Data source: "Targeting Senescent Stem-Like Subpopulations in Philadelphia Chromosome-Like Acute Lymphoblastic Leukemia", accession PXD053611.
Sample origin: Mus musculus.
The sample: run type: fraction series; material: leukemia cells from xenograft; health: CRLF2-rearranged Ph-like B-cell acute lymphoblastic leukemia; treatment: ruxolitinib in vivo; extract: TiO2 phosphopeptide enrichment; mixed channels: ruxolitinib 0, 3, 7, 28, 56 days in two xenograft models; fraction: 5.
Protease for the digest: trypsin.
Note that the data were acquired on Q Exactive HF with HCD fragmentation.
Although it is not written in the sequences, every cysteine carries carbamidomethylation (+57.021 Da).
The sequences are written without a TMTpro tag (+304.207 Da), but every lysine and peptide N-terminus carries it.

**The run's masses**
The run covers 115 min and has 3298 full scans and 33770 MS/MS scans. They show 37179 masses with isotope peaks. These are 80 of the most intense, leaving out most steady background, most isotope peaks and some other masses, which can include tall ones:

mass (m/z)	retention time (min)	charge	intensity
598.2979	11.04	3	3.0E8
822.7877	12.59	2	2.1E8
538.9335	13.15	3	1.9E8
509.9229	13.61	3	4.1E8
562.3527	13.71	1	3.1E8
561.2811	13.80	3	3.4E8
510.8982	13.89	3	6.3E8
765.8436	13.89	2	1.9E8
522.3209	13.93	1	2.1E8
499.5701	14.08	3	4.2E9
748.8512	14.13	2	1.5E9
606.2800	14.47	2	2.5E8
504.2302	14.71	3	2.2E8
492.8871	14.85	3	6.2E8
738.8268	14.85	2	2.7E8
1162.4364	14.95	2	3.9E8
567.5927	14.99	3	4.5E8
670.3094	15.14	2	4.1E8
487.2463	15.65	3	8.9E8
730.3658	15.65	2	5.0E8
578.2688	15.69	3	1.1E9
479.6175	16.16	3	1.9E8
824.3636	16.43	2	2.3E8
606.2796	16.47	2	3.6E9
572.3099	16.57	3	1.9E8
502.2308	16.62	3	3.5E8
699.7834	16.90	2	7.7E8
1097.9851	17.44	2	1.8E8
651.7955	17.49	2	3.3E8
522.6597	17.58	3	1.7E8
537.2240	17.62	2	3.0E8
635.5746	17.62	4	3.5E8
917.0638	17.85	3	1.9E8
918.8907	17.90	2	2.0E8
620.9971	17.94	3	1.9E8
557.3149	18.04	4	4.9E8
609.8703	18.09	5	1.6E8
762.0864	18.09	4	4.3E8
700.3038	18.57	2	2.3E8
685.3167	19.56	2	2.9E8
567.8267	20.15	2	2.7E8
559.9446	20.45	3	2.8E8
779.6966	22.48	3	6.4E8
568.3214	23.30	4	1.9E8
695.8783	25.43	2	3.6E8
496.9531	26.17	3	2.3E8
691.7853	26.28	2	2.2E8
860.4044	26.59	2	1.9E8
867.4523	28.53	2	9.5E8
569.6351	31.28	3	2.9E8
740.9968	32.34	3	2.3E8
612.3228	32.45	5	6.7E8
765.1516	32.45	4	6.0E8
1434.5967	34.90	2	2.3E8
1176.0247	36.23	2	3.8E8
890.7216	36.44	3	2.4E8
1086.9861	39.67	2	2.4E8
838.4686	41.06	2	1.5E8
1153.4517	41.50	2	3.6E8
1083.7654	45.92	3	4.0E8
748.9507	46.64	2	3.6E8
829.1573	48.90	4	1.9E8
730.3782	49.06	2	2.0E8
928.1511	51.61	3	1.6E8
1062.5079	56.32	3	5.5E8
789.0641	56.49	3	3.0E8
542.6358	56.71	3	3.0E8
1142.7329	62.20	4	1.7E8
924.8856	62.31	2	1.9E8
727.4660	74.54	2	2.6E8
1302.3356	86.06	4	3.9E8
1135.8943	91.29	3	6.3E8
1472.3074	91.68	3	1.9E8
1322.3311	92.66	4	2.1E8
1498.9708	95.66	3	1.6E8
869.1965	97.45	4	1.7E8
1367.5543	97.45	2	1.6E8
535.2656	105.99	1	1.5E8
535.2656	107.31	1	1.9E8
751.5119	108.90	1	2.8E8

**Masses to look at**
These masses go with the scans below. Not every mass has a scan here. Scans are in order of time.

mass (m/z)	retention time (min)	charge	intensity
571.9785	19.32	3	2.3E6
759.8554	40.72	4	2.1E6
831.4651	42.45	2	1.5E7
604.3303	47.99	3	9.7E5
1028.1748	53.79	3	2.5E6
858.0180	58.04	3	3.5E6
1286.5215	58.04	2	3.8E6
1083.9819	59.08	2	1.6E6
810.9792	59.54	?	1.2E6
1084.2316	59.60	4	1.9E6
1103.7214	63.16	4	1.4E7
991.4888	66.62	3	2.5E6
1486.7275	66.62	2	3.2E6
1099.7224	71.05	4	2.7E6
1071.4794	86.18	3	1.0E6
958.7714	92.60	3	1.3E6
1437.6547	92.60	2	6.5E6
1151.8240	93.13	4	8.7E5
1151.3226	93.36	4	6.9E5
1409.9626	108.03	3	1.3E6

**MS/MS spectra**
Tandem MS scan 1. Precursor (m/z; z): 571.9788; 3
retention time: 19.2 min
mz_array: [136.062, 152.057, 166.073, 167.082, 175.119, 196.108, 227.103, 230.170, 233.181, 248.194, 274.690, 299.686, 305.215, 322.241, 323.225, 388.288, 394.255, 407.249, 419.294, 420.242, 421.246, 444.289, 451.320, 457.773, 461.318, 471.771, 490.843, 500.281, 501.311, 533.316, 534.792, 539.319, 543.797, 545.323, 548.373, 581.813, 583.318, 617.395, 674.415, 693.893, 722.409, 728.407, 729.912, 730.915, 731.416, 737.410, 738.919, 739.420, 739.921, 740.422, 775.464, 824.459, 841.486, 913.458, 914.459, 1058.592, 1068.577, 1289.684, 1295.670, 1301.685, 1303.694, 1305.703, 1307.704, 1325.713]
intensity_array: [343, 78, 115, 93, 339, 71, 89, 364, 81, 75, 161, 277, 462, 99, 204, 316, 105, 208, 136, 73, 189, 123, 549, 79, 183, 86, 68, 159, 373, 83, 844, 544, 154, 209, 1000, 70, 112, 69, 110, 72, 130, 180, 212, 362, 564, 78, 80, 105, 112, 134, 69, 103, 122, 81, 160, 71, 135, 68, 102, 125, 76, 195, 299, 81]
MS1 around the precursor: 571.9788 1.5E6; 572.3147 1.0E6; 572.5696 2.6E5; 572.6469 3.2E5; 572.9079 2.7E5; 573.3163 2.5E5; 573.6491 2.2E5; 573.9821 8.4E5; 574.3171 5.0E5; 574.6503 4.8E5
Proposed peptides: {"RGPPETGS[Phospho]PK": "99%"}
Peak assignments: {"PE internal": 227.103, "y2++": 274.690, "b3-NH3++": 299.686, "cleaved tag": 305.215, "b5++": 421.246, "y1+": 451.320, "b1+": 461.318, "b6++": 471.771, "b7++": 500.281, "b2-NH3+": 501.311, "b8-H3PO4++": 534.792, "precursor-H3PO4+++": 539.319, "y2+": 548.373, "b9-H3PO4++": 583.318, "y3-H3PO4+": 617.395, "y4-H3PO4+": 674.415, "y5-H3PO4+": 775.464, "b5-NH3+": 824.459, "b5+": 841.486, "b8-H3PO4+": 1068.577}

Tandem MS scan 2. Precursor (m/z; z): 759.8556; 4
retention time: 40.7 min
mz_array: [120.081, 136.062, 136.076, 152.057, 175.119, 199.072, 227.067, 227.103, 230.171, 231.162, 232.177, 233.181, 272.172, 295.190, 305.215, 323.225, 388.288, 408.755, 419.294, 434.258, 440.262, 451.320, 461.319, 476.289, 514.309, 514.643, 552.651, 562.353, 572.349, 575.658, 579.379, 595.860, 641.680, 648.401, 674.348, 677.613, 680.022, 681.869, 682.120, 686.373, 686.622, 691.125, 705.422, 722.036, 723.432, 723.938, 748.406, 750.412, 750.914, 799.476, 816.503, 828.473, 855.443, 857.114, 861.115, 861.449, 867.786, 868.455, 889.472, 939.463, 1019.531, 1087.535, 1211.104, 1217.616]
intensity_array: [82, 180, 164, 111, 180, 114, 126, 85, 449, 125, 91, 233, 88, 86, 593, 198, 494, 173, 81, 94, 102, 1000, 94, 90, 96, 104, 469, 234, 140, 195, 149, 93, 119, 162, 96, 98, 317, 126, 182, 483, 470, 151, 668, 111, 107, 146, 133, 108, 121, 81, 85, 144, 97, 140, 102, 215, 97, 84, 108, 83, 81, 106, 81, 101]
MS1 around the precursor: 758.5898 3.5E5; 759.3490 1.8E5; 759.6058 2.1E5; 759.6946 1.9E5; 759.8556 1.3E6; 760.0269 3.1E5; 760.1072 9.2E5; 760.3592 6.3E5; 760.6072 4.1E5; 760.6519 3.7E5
Proposed peptides: {"RQINYKEDS[Phospho]ES[Phospho]DGS[Phospho]QK": "65%", "RQINY[Phospho]KEDSES[Phospho]DGS[Phospho]QK": "15%", "RQINY[Phospho]KEDS[Phospho]ESDGS[Phospho]QK": "10%"}
Peak assignments, assuming the first: {"imm Y": 136.076, "b1++": 231.162, "b2++": 295.190, "cleaved tag": 305.215, "b4++": 408.755, "y1+": 451.320, "b1+": 461.319, "b7+++": 514.309, "b7+++ M+1": 514.643, "b8+++": 552.651, "y2-NH3+": 562.353, "b2-NH3+": 572.349, "y2+": 579.379, "y3-H3PO4+": 648.401, "y11+++": 686.622, "y4-H3PO4+": 705.422, "b4-NH3+": 799.476, "b4+": 816.503, "b8++": 828.473}

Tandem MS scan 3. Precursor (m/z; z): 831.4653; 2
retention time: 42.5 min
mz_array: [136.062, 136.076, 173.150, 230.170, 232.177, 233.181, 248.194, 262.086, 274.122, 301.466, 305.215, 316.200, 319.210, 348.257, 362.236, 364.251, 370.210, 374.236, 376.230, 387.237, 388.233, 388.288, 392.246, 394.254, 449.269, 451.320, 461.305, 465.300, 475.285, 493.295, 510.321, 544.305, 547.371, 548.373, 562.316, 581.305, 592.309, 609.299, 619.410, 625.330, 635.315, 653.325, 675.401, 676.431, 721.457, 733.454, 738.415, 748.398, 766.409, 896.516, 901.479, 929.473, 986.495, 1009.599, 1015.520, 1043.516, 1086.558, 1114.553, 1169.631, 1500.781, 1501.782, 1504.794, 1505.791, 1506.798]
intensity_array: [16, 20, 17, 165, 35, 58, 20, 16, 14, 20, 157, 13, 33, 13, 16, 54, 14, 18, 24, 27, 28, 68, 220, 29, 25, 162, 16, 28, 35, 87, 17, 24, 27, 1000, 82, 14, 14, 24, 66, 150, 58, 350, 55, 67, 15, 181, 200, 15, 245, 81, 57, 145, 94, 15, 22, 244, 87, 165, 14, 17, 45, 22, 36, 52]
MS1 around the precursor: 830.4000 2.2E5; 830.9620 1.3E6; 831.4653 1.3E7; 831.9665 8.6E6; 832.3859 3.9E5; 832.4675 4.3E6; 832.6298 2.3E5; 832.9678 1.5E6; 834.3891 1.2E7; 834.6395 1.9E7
Proposed peptides: {"STCIYGGAPK": "99%"}
Peak assignments: {"imm Y": 136.076, "TC internal": 262.086, "CI internal": 274.122, "cleaved tag": 305.215, "a1+": 364.251, "b1+": 392.246, "y1+": 451.320, "a2+": 465.300, "b2-H2O+": 475.285, "b2+": 493.295, "y2+": 548.373, "y3+": 619.410, "a3+": 625.330, "b3-H2O+": 635.315, "b3+": 653.325, "y4+": 676.431, "y5+": 733.454, "a4+": 738.415, "b4-H2O+": 748.398, "b4+": 766.409, "y6+": 896.516, "a5+": 901.479, "b5+": 929.473, "b6+": 986.495, "y7+": 1009.599, "a7+": 1015.520, "b7+": 1043.516, "a8+": 1086.558, "b8+": 1114.553, "y8+": 1169.631}

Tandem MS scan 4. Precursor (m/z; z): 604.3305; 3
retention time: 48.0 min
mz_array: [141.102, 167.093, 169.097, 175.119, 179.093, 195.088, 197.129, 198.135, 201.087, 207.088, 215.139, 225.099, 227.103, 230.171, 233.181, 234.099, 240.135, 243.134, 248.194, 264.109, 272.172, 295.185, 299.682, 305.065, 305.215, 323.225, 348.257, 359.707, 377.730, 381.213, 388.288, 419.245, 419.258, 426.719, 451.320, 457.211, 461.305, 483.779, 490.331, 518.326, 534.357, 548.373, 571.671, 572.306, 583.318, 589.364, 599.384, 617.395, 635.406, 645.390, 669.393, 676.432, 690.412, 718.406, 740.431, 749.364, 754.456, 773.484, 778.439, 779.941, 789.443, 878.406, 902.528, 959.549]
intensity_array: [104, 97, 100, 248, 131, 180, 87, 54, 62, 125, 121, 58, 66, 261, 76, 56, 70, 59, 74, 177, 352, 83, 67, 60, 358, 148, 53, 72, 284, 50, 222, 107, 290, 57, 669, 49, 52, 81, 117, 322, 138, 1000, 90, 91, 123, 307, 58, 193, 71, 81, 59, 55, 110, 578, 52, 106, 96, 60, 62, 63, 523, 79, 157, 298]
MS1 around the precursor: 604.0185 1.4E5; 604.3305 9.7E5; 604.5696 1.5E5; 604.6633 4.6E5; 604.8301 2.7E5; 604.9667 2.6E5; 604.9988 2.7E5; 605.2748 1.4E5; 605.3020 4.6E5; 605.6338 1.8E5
Proposed peptides: {"NVAEALGHS[Phospho]PK": "99%"}
Peak assignments: {"GH-CO internal": 167.093, "GH internal": 195.088, "AE internal": 201.087, "HS[Phospho] internal": 305.065, "cleaved tag": 305.215, "y4-H3PO4++": 377.730, "b1+": 419.258, "y4++": 426.719, "y1+": 451.320, "a2+": 490.331, "b2+": 518.326, "y2+": 548.373, "precursor-H3PO4+++": 571.671, "b9-H3PO4++": 583.318, "b3+": 589.364, "y3-H3PO4+": 617.395, "a4+": 690.412, "b4+": 718.406, "y4-H3PO4+": 754.456, "b5+": 789.443, "b6+": 902.528, "b7+": 959.549}

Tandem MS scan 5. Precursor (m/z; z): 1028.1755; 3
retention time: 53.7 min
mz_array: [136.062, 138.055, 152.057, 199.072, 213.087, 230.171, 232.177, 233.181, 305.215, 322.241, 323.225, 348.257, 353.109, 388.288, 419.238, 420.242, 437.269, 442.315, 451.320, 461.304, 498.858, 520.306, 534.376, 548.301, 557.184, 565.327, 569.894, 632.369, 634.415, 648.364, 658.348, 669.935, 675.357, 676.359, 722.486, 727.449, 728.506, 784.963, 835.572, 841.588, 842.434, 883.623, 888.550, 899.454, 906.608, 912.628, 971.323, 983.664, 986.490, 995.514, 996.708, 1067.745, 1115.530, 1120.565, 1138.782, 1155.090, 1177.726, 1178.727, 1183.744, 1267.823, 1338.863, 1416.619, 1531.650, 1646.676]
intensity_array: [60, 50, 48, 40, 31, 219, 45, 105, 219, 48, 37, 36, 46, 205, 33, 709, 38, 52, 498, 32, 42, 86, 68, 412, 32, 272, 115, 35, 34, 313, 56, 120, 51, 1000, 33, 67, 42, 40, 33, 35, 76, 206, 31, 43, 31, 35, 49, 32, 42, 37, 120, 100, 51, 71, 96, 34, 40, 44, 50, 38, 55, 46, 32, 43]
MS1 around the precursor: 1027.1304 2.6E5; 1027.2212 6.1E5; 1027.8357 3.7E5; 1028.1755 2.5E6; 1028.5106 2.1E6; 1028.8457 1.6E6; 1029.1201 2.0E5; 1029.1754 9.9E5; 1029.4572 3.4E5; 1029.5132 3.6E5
Proposed peptides: {"DQQPS[Phospho]GSEGEDDDAEAALKK": "70%", "DQQPSGS[Phospho]EGEDDDAEAALKK": "30%"}
Peak assignments, assuming the first: {"cleaved tag": 305.215, "b1+": 420.242, "y2++": 442.315, "y1+": 451.320, "y3++": 498.858, "a2+": 520.306, "y4++": 534.376, "b2+": 548.301, "y5++": 569.894, "y6++": 634.415, "a3+": 648.364, "b3-H2O+": 658.348, "y7++": 669.935, "b3+": 676.359, "y8++": 727.449, "y9++": 784.963, "b5-H3PO4+": 842.434, "y2+": 883.623, "b6-H3PO4+": 899.454, "b7-H3PO4+": 986.490, "precursor-H3PO4+++": 995.514, "y3+": 996.708, "y4+": 1067.745, "b8-H3PO4+": 1115.530, "y5+": 1138.782, "y17-H3PO4++": 1155.090, "y6+": 1267.823, "y7+": 1338.863, "b11-H3PO4+": 1416.619, "b12-H3PO4+": 1531.650, "b13-H3PO4+": 1646.676}

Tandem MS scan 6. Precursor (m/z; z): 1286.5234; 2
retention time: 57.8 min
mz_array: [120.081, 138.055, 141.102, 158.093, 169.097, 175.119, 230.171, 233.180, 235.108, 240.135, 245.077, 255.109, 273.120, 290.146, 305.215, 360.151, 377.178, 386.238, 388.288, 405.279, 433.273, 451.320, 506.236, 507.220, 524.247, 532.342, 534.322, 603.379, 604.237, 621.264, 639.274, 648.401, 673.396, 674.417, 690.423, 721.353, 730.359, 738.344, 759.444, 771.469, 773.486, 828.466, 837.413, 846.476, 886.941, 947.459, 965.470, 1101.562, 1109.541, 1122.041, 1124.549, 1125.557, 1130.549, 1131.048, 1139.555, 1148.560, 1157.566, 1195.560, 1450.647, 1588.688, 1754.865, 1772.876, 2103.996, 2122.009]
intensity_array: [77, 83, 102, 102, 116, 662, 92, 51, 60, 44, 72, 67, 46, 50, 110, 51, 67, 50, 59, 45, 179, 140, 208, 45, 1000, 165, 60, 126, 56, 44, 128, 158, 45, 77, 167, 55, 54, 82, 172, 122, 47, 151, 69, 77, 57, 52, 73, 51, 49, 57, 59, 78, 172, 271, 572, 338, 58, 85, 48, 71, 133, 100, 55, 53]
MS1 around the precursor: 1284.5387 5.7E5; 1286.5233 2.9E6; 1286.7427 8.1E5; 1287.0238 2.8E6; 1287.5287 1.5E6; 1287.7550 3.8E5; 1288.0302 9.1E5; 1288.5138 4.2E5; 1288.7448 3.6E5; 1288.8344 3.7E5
Proposed peptides: {"QTRS[Phospho]S[Phospho]GS[Phospho]ETEQVVDFSDR": "85%", "QTRS[Phospho]S[Phospho]GSET[Phospho]EQVVDFSDR": "5%"}
Peak assignments, assuming the first: {"imm F": 120.081, "y1-NH3+": 158.093, "y1+": 175.119, "FS internal": 235.108, "y2-NH3+": 273.120, "y2+": 290.146, "cleaved tag": 305.215, "y3-NH3+": 360.151, "y3+": 377.178, "a1+": 405.279, "b1+": 433.273, "y4-H2O+": 506.236, "y4-NH3+": 507.220, "y4+": 524.247, "b2+": 534.322, "y5-H2O+": 621.264, "y5+": 639.274, "b3-NH3+": 673.396, "b3+": 690.423, "y6+": 738.344, "b4-H3PO4+": 759.444, "y7+": 837.413, "y8-H2O+": 947.459, "y8+": 965.470, "y10+": 1195.560, "y13-H3PO4+": 1450.647}

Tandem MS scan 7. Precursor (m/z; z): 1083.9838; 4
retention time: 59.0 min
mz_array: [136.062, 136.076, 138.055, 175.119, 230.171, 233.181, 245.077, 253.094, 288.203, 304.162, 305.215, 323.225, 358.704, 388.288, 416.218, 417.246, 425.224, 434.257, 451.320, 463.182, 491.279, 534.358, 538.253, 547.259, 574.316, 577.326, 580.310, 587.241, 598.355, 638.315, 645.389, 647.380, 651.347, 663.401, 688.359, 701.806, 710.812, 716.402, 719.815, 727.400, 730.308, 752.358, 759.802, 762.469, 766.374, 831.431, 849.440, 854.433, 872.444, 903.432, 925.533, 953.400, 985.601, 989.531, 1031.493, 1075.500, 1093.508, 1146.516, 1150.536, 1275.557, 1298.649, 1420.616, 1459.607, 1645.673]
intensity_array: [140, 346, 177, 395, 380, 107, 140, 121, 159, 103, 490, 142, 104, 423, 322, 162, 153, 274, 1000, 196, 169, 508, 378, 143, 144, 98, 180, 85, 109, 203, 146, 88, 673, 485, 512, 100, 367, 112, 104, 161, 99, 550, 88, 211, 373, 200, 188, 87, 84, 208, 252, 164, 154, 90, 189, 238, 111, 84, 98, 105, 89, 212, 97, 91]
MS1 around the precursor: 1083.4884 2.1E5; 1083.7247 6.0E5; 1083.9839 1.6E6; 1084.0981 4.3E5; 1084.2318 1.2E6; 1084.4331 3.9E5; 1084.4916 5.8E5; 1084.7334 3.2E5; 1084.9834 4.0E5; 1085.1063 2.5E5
Proposed peptides: {"GRES[Phospho]DEDTEDAS[Phospho]ETDLAKHDEEDYVEM[Oxidation]K selected as M+1": "40%", "GRES[Phospho]DEDTEDASET[Phospho]DLAKHDEEDYVEM[Oxidation]K selected as M+1": "35%", "GRESDEDT[Phospho]EDAS[Phospho]ETDLAKHDEEDYVEM[Oxidation]K selected as M+1": "10%", "GRESDEDT[Phospho]EDASET[Phospho]DLAKHDEEDYVEM[Oxidation]K selected as M+1": "5%", "another sequence or form": "10%"}
Peak assignments, assuming the first: {"imm Y": 136.076, "cleaved tag": 305.215, "b4-H3PO4++": 358.704, "b5-H3PO4++": 416.218, "y1+": 451.320, "y2-CH4SO+": 534.358, "b7-H3PO4++": 538.253, "b7++": 587.241, "y2+": 598.355, "b3+": 647.380, "y3-CH4SO+": 663.401, "b10-H3PO4++": 710.812, "b4-H3PO4+": 716.402, "y3+": 727.400, "b10++": 759.802, "y4-CH4SO+": 762.469, "b5-H3PO4+": 831.431, "y5-CH4SO+": 925.533, "y5+": 989.531, "b7-H3PO4+": 1075.500, "y8-CH4SO+": 1298.649, "b10-H3PO4+": 1420.616}

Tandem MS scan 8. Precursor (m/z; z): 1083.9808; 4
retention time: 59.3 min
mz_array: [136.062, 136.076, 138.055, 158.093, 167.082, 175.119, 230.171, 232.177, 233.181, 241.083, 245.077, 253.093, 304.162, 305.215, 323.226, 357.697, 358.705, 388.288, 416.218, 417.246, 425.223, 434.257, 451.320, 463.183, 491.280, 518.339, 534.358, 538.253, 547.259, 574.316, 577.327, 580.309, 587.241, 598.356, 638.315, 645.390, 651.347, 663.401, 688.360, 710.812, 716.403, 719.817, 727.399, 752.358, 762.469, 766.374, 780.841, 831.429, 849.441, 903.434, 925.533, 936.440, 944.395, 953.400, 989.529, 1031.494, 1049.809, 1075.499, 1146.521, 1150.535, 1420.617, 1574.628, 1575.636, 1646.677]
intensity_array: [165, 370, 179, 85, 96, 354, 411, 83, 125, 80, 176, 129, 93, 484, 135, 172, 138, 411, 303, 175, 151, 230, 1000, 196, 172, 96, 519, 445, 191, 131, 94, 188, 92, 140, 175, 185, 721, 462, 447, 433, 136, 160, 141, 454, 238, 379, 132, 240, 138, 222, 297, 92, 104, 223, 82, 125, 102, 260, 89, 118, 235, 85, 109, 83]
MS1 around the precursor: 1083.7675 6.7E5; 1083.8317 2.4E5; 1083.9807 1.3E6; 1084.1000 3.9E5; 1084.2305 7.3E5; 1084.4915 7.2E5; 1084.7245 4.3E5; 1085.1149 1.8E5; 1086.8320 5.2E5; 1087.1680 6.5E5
Proposed peptides: {"GRES[Phospho]DEDTEDAS[Phospho]ETDLAKHDEEDYVEM[Oxidation]K selected as M+1": "45%", "GRES[Phospho]DEDTEDASET[Phospho]DLAKHDEEDYVEM[Oxidation]K selected as M+1": "40%", "another sequence or form": "15%"}
Peak assignments, assuming the first: {"imm Y": 136.076, "cleaved tag": 305.215, "b4-H3PO4++": 358.705, "b5-H3PO4++": 416.218, "y1+": 451.320, "b2+": 518.339, "y2-CH4SO+": 534.358, "b7-H3PO4++": 538.253, "b7++": 587.241, "y2+": 598.356, "y3-CH4SO+": 663.401, "b10-H3PO4++": 710.812, "b4-H3PO4+": 716.403, "y3+": 727.399, "y4-CH4SO+": 762.469, "b5-H3PO4+": 831.429, "y5-CH4SO+": 925.533, "y5+": 989.529, "b7-H3PO4+": 1075.499, "b10-H3PO4+": 1420.617}

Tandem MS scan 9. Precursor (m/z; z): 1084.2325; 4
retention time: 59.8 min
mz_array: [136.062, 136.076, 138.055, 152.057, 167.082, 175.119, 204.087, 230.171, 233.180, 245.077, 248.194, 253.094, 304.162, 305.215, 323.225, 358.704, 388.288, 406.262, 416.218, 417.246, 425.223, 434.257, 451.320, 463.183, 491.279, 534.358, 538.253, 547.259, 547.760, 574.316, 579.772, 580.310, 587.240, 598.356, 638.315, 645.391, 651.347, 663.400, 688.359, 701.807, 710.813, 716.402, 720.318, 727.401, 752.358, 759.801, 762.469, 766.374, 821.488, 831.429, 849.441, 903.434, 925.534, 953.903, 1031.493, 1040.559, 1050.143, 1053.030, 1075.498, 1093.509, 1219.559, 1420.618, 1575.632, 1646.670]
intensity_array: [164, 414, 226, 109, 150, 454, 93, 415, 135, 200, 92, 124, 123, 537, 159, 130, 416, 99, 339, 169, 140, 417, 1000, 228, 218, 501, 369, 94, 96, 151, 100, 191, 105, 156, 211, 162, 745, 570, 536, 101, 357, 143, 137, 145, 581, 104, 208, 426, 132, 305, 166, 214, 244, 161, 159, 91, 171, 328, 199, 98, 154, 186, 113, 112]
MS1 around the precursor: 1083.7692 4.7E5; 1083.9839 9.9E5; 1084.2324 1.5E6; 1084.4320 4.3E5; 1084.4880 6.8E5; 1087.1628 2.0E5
Proposed peptides: {"GRES[Phospho]DEDTEDAS[Phospho]ETDLAKHDEEDYVEM[Oxidation]K selected as M+2": "35%", "GRES[Phospho]DEDTEDASET[Phospho]DLAKHDEEDYVEM[Oxidation]K selected as M+2": "30%", "GRES[Phospho]DEDTEDASETDLAKHDEEDY[Phospho]VEM[Oxidation]K selected as M+2": "20%", "another sequence or form": "15%"}
Peak assignments, assuming the first: {"imm Y": 136.076, "cleaved tag": 305.215, "b4-H3PO4++": 358.704, "b5-H3PO4++": 416.218, "y1+": 451.320, "y2-CH4SO+": 534.358, "b7-H3PO4++": 538.253, "b7++": 587.240, "y2+": 598.356, "y3-CH4SO+": 663.400, "b10-H3PO4++": 710.813, "b4-H3PO4+": 716.402, "y3+": 727.401, "b10++": 759.801, "y4-CH4SO+": 762.469, "b5-H3PO4+": 831.429, "y5-CH4SO+": 925.534, "y6-CH4SO+": 1040.559, "b7-H3PO4+": 1075.498, "b10-H3PO4+": 1420.618}

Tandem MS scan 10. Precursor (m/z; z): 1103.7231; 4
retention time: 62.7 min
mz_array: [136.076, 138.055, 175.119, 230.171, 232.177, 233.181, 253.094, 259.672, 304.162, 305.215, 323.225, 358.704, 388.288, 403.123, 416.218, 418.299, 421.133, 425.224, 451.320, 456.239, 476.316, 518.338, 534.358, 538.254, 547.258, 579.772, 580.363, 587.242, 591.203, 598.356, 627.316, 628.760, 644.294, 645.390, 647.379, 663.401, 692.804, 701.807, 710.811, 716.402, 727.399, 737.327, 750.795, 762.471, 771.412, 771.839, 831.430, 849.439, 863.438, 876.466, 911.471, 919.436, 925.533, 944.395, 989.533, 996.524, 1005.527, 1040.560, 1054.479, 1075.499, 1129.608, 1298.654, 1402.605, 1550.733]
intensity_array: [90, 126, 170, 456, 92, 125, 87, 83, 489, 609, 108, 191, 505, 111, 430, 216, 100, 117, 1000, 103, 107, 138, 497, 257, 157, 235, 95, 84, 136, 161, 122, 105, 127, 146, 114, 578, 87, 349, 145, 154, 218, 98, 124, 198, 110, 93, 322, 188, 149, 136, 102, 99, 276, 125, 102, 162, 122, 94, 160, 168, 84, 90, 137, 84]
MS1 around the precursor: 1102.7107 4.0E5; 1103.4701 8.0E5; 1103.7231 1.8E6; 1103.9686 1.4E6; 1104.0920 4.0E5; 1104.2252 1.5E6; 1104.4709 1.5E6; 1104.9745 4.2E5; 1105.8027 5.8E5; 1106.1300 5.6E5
Proposed peptides: {"GRES[Phospho]DEDT[Phospho]EDAS[Phospho]ETDLAKHDEEDYVEM[Oxidation]K": "45%", "GRES[Phospho]DEDT[Phospho]EDASET[Phospho]DLAKHDEEDYVEM[Oxidation]K": "35%", "another sequence or form": "20%"}
Peak assignments, assuming the first: {"imm Y": 136.076, "b2++": 259.672, "cleaved tag": 305.215, "b4-H3PO4++": 358.704, "b5-H3PO4++": 416.218, "y1+": 451.320, "b2+": 518.338, "y2-CH4SO+": 534.358, "b7-H3PO4++": 538.254, "b7++": 587.242, "y2+": 598.356, "b8-H3PO4++": 628.760, "b3+": 647.379, "y3-CH4SO+": 663.401, "b4-H3PO4+": 716.402, "y3+": 727.399, "b10-H3PO4++": 750.795, "y4-CH4SO+": 762.471, "b5-H3PO4+": 831.430, "y5-CH4SO+": 925.533, "y5+": 989.533, "y6-CH4SO+": 1040.560, "b7-H3PO4+": 1075.499, "y8-CH4SO+": 1298.654, "y10-CH4SO+": 1550.733}

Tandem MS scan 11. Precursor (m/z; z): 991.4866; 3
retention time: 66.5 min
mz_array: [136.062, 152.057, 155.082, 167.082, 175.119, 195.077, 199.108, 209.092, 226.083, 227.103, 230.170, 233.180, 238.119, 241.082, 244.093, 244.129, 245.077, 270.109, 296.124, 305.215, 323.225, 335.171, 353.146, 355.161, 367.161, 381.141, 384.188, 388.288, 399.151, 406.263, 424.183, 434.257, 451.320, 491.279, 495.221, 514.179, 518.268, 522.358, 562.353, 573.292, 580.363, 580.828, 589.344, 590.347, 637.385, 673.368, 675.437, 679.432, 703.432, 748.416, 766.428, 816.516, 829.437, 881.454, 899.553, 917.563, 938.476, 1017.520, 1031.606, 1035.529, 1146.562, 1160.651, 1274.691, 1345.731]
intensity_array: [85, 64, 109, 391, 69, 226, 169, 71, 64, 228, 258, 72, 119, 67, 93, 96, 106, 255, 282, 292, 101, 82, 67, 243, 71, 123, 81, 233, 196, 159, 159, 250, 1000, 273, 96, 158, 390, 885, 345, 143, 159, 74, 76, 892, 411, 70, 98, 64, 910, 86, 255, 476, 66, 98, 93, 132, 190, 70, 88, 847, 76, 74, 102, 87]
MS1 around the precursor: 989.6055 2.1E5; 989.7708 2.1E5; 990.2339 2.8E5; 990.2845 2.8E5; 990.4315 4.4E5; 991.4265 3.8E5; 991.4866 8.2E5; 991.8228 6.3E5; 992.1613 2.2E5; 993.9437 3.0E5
Proposed peptides: {"EGVILTNENAAS[Phospho]PEQPGDEDAK": "99%"}
Peak assignments: {"PG internal": 155.082, "PE-CO internal": 199.108, "PE-H2O internal": 209.092, "NE-H2O internal": 226.083, "PE internal": 227.103, "NE internal": 244.093, "DE internal": 245.077, "PGD internal": 270.109, "cleaved tag": 305.215, "PEQ internal": 355.161, "PGDE internal": 399.151, "a1+": 406.263, "b1+": 434.257, "y1+": 451.320, "b2+": 491.279, "PGDED internal": 514.179, "y7++": 518.268, "y2+": 522.358, "a3+": 562.353, "y8-H2O++": 573.292, "b3+": 590.347, "y3+": 637.385, "a4+": 675.437, "b4+": 703.432, "y4-H2O+": 748.416, "y4+": 766.428, "b5+": 816.516, "y5+": 881.454, "b6-H2O+": 899.553, "b6+": 917.563, "y6+": 938.476, "y7-H2O+": 1017.520, "b7+": 1031.606, "y7+": 1035.529, "y8-NH3+": 1146.562, "b8+": 1160.651, "b9+": 1274.691, "b10+": 1345.731}

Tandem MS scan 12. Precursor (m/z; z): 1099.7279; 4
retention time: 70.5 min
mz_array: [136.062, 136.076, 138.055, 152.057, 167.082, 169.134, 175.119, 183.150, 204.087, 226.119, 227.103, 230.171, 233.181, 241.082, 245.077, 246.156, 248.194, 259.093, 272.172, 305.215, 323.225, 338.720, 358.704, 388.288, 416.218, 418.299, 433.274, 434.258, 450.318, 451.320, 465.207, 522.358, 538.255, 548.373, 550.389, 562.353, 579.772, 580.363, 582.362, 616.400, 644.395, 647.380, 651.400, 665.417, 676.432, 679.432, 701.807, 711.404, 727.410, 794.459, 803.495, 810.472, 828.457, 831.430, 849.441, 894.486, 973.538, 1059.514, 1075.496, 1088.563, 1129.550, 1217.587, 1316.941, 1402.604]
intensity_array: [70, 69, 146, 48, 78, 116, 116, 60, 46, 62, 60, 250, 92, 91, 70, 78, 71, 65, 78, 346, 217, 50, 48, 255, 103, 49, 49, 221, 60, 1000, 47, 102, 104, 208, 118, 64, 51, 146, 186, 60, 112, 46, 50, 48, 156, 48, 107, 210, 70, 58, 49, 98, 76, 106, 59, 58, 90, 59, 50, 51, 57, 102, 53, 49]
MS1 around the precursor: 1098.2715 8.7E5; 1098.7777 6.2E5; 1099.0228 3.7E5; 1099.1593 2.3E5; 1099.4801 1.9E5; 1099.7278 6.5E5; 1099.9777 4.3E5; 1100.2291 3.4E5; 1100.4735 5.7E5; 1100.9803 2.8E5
Proposed peptides: {"GRES[Phospho]DEDT[Phospho]EDAS[Phospho]ETDLAKHDEEDYVEMK": "35%", "GRES[Phospho]DEDTEDAS[Phospho]ET[Phospho]DLAKHDEEDYVEMK": "30%", "GRES[Phospho]DEDT[Phospho]EDASET[Phospho]DLAKHDEEDYVEMK": "20%"}
Peak assignments, assuming the first: {"imm Y": 136.076, "cleaved tag": 305.215, "b4-H3PO4++": 358.704, "b5-H3PO4++": 416.218, "y1+": 451.320, "b5++": 465.207, "b7-H3PO4++": 538.255, "y2+": 582.362, "b3+": 647.380, "y3+": 711.404, "y4+": 810.472, "b5-H3PO4+": 831.430, "y5+": 973.538, "b7-H3PO4+": 1075.496, "y6+": 1088.563}

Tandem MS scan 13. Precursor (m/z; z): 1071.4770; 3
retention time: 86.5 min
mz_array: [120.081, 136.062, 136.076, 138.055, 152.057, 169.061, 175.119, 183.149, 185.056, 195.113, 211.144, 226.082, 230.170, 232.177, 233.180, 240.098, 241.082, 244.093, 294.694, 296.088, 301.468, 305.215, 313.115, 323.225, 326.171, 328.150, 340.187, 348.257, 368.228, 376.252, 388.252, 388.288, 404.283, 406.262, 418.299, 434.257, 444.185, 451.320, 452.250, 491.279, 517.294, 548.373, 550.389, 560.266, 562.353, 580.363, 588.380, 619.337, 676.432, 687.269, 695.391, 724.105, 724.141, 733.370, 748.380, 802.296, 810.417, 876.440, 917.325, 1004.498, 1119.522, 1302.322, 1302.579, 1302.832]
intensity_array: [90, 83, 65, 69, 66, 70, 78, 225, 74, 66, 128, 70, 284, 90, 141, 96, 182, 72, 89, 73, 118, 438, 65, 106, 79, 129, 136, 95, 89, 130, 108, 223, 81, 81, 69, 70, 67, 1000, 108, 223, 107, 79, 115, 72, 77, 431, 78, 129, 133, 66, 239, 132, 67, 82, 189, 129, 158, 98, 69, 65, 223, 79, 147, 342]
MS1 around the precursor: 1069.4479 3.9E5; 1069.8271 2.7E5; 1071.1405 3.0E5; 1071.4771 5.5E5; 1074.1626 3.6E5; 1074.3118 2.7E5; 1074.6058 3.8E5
Proposed peptides: {"ADQEQQDPLEYLQS[Phospho]DEEDDEK": "70%", "ADQEQQDPLEY[Phospho]LQSDEEDDEK": "20%"}
Peak assignments, assuming the first: {"imm Y": 136.076, "cleaved tag": 305.215, "DPL internal": 326.171, "PLE internal": 340.187, "a1+": 348.257, "b1+": 376.252, "y1+": 451.320, "b2+": 491.279, "y2-H2O+": 562.353, "y2+": 580.363, "b3+": 619.337, "y3+": 695.391, "b4+": 748.380, "y4+": 810.417, "b5+": 876.440, "b6+": 1004.498, "b7+": 1119.522}

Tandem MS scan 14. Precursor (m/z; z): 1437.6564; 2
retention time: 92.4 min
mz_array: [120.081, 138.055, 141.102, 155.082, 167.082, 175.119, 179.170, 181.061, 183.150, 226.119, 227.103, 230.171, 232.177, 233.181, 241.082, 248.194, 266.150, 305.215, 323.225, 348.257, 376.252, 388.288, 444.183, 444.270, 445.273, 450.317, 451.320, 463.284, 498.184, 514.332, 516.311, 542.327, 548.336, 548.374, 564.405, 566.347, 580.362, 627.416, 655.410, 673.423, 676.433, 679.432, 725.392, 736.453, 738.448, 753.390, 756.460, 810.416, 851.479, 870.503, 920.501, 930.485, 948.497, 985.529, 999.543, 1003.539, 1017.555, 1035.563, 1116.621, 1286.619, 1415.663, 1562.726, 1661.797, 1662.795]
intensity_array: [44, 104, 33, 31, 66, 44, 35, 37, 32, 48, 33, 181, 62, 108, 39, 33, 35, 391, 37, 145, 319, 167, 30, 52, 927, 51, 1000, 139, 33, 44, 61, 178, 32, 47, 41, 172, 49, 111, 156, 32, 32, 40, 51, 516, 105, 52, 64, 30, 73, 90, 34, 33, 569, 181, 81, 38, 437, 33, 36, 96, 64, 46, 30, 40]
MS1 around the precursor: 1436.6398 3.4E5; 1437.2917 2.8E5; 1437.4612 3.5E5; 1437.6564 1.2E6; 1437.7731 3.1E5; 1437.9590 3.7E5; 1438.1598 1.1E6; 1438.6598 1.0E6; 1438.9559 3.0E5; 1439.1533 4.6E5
Proposed peptides: {"AS[Phospho]PITNDGEDEFVPS[Phospho]DGLDK": "98%"}
Peak assignments: {"imm F": 120.081, "cleaved tag": 305.215, "a1+": 348.257, "b1+": 376.252, "b2-H3PO4+": 445.273, "y1+": 451.320, "b3-H3PO4+": 542.327, "y2-H2O+": 548.336, "y2+": 566.347, "b4-H3PO4+": 655.410, "y3+": 679.432, "a4+": 725.392, "y4+": 736.453, "b4+": 753.390, "b5-H3PO4+": 756.460, "y5+": 851.479, "b6-H3PO4+": 870.503, "y6-H3PO4+": 920.501, "b7-H3PO4+": 985.529, "y7-H3PO4+": 1017.555, "y8-H3PO4+": 1116.621, "b10-H3PO4+": 1286.619, "b11-H3PO4+": 1415.663, "b12-H3PO4+": 1562.726, "b13-H3PO4+": 1661.797, "b13-H3PO4+ M+1": 1662.795}

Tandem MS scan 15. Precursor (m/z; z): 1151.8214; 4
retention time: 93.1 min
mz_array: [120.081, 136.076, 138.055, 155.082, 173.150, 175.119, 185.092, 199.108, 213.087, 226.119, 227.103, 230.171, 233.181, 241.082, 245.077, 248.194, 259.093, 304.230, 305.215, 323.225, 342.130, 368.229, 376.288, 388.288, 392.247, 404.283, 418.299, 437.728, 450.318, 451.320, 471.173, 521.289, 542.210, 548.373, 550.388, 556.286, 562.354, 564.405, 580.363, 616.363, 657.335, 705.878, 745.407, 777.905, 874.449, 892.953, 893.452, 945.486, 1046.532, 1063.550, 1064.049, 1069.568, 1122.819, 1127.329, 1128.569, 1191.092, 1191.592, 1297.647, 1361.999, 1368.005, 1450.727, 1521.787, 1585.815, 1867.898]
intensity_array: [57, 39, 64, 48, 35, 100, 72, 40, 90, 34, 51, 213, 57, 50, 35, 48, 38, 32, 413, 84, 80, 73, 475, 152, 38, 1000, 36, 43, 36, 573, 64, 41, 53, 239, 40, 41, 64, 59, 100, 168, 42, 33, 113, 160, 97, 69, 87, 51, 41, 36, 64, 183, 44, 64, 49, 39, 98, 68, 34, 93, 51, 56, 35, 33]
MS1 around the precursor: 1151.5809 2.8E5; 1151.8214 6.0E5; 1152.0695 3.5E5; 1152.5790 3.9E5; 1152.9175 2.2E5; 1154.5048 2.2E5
Proposed peptides: {"VPDEEATTTSGAGGNKGS[Phospho]EVLETEGSGQRPTLTTFFSR selected as M+2": "50%", "VPDEEATTTS[Phospho]GAGGNKGSEVLETEGSGQRPTLTTFFSR selected as M+2": "15%", "VPDEEATT[Phospho]TSGAGGNKGSEVLETEGSGQRPTLTTFFSR selected as M+2": "10%", "VPDEEATTT[Phospho]SGAGGNKGSEVLETEGSGQRPTLTTFFSR selected as M+2": "10%"}
Peak assignments, assuming the first: {"imm F": 120.081, "y1+": 175.119, "PD-CO internal": 185.092, "PT internal": 199.108, "PD internal": 213.087, "EE-H2O internal": 241.082, "DE internal": 245.077, "EE internal": 259.093, "cleaved tag": 305.215, "PDE internal": 342.130, "a1+": 376.288, "b1+": 404.283, "PDEE internal": 471.173, "PDEEA internal": 542.210, "y4+": 556.286, "b3+": 616.363, "y5+": 657.335, "y12++": 705.878, "b4+": 745.407, "y14++": 777.905, "b5+": 874.449, "y16++": 892.953, "y16++ M+1": 893.452, "b6+": 945.486, "b7+": 1046.532, "y19++": 1063.550, "y19++ M+1": 1064.049, "y9+": 1069.568, "y22-H3PO4++": 1191.092, "y22-H3PO4++ M+1": 1191.592}

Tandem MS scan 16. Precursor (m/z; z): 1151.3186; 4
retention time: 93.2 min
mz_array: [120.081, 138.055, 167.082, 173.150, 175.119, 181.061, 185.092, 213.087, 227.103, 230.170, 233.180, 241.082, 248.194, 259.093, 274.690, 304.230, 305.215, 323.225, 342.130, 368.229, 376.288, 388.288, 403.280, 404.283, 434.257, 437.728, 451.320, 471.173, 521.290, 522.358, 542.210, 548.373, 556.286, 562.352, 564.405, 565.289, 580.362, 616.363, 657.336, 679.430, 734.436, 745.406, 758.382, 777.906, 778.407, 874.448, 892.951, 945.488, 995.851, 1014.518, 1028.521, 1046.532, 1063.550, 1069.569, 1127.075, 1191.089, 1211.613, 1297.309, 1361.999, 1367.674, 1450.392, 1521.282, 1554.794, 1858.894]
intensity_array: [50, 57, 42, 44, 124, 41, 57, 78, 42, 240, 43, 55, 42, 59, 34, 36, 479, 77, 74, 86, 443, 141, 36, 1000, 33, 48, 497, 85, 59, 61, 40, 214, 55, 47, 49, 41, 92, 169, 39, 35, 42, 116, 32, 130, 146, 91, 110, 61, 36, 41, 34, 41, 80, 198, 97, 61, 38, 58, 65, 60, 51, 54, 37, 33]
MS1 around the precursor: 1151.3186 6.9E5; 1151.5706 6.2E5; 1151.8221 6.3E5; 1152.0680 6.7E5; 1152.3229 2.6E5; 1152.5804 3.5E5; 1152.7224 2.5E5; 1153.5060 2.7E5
Proposed peptides: {"VPDEEATTTSGAGGNKGS[Phospho]EVLETEGSGQRPTLTTFFSR": "65%", "VPDEEATT[Phospho]TSGAGGNKGSEVLETEGSGQRPTLTTFFSR": "10%", "VPDEEATTTS[Phospho]GAGGNKGSEVLETEGSGQRPTLTTFFSR": "5%", "VPDEEATTT[Phospho]SGAGGNKGSEVLETEGSGQRPTLTTFFSR": "5%"}
Peak assignments, assuming the first: {"imm F": 120.081, "y1+": 175.119, "PD-CO internal": 185.092, "PD internal": 213.087, "EE-H2O internal": 241.082, "EE internal": 259.093, "cleaved tag": 305.215, "PDE internal": 342.130, "a1+": 376.288, "b1+": 404.283, "PDEE internal": 471.173, "PDEEA internal": 542.210, "y4+": 556.286, "b3+": 616.363, "y5+": 657.336, "b4+": 745.406, "y6+": 758.382, "y14++": 777.906, "y14++ M+1": 778.407, "b5+": 874.448, "y16++": 892.951, "b6+": 945.488, "b7-H2O+": 1028.521, "b7+": 1046.532, "y19++": 1063.550, "y9+": 1069.569, "y22-H3PO4++": 1191.089, "y26-H3PO4++": 1521.282, "y14+": 1554.794}

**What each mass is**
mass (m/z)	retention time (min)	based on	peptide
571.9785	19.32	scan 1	RGPPETGS[Phospho]PK
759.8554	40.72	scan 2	RQINYKEDS[Phospho]ES[Phospho]DGS[Phospho]QK (site uncertain)
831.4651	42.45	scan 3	STCIYGGAPK
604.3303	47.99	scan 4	NVAEALGHS[Phospho]PK
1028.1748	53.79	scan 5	DQQPS[Phospho]GSEGEDDDAEAALKK (site uncertain)
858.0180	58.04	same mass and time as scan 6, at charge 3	QTRS[Phospho]S[Phospho]GS[Phospho]ETEQVVDFSDR (site uncertain)
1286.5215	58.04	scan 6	QTRS[Phospho]S[Phospho]GS[Phospho]ETEQVVDFSDR (site uncertain)
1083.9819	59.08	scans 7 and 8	GRES[Phospho]DEDTEDAS[Phospho]ETDLAKHDEEDYVEM[Oxidation]K selected as M+1 (site uncertain)
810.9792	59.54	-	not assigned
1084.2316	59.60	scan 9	GRES[Phospho]DEDTEDAS[Phospho]ETDLAKHDEEDYVEM[Oxidation]K selected as M+2 (site uncertain)
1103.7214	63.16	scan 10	GRES[Phospho]DEDT[Phospho]EDAS[Phospho]ETDLAKHDEEDYVEM[Oxidation]K (only a guess)
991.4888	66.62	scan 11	EGVILTNENAAS[Phospho]PEQPGDEDAK
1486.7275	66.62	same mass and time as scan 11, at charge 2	EGVILTNENAAS[Phospho]PEQPGDEDAK
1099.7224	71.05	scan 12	GRES[Phospho]DEDT[Phospho]EDAS[Phospho]ETDLAKHDEEDYVEMK (site uncertain)
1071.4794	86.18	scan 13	ADQEQQDPLEYLQS[Phospho]DEEDDEK (site uncertain)
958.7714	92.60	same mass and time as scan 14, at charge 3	AS[Phospho]PITNDGEDEFVPS[Phospho]DGLDK
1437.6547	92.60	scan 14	AS[Phospho]PITNDGEDEFVPS[Phospho]DGLDK
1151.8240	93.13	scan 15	VPDEEATTTSGAGGNKGS[Phospho]EVLETEGSGQRPTLTTFFSR selected as M+2 (site uncertain)
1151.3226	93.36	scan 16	VPDEEATTTSGAGGNKGS[Phospho]EVLETEGSGQRPTLTTFFSR (site uncertain)
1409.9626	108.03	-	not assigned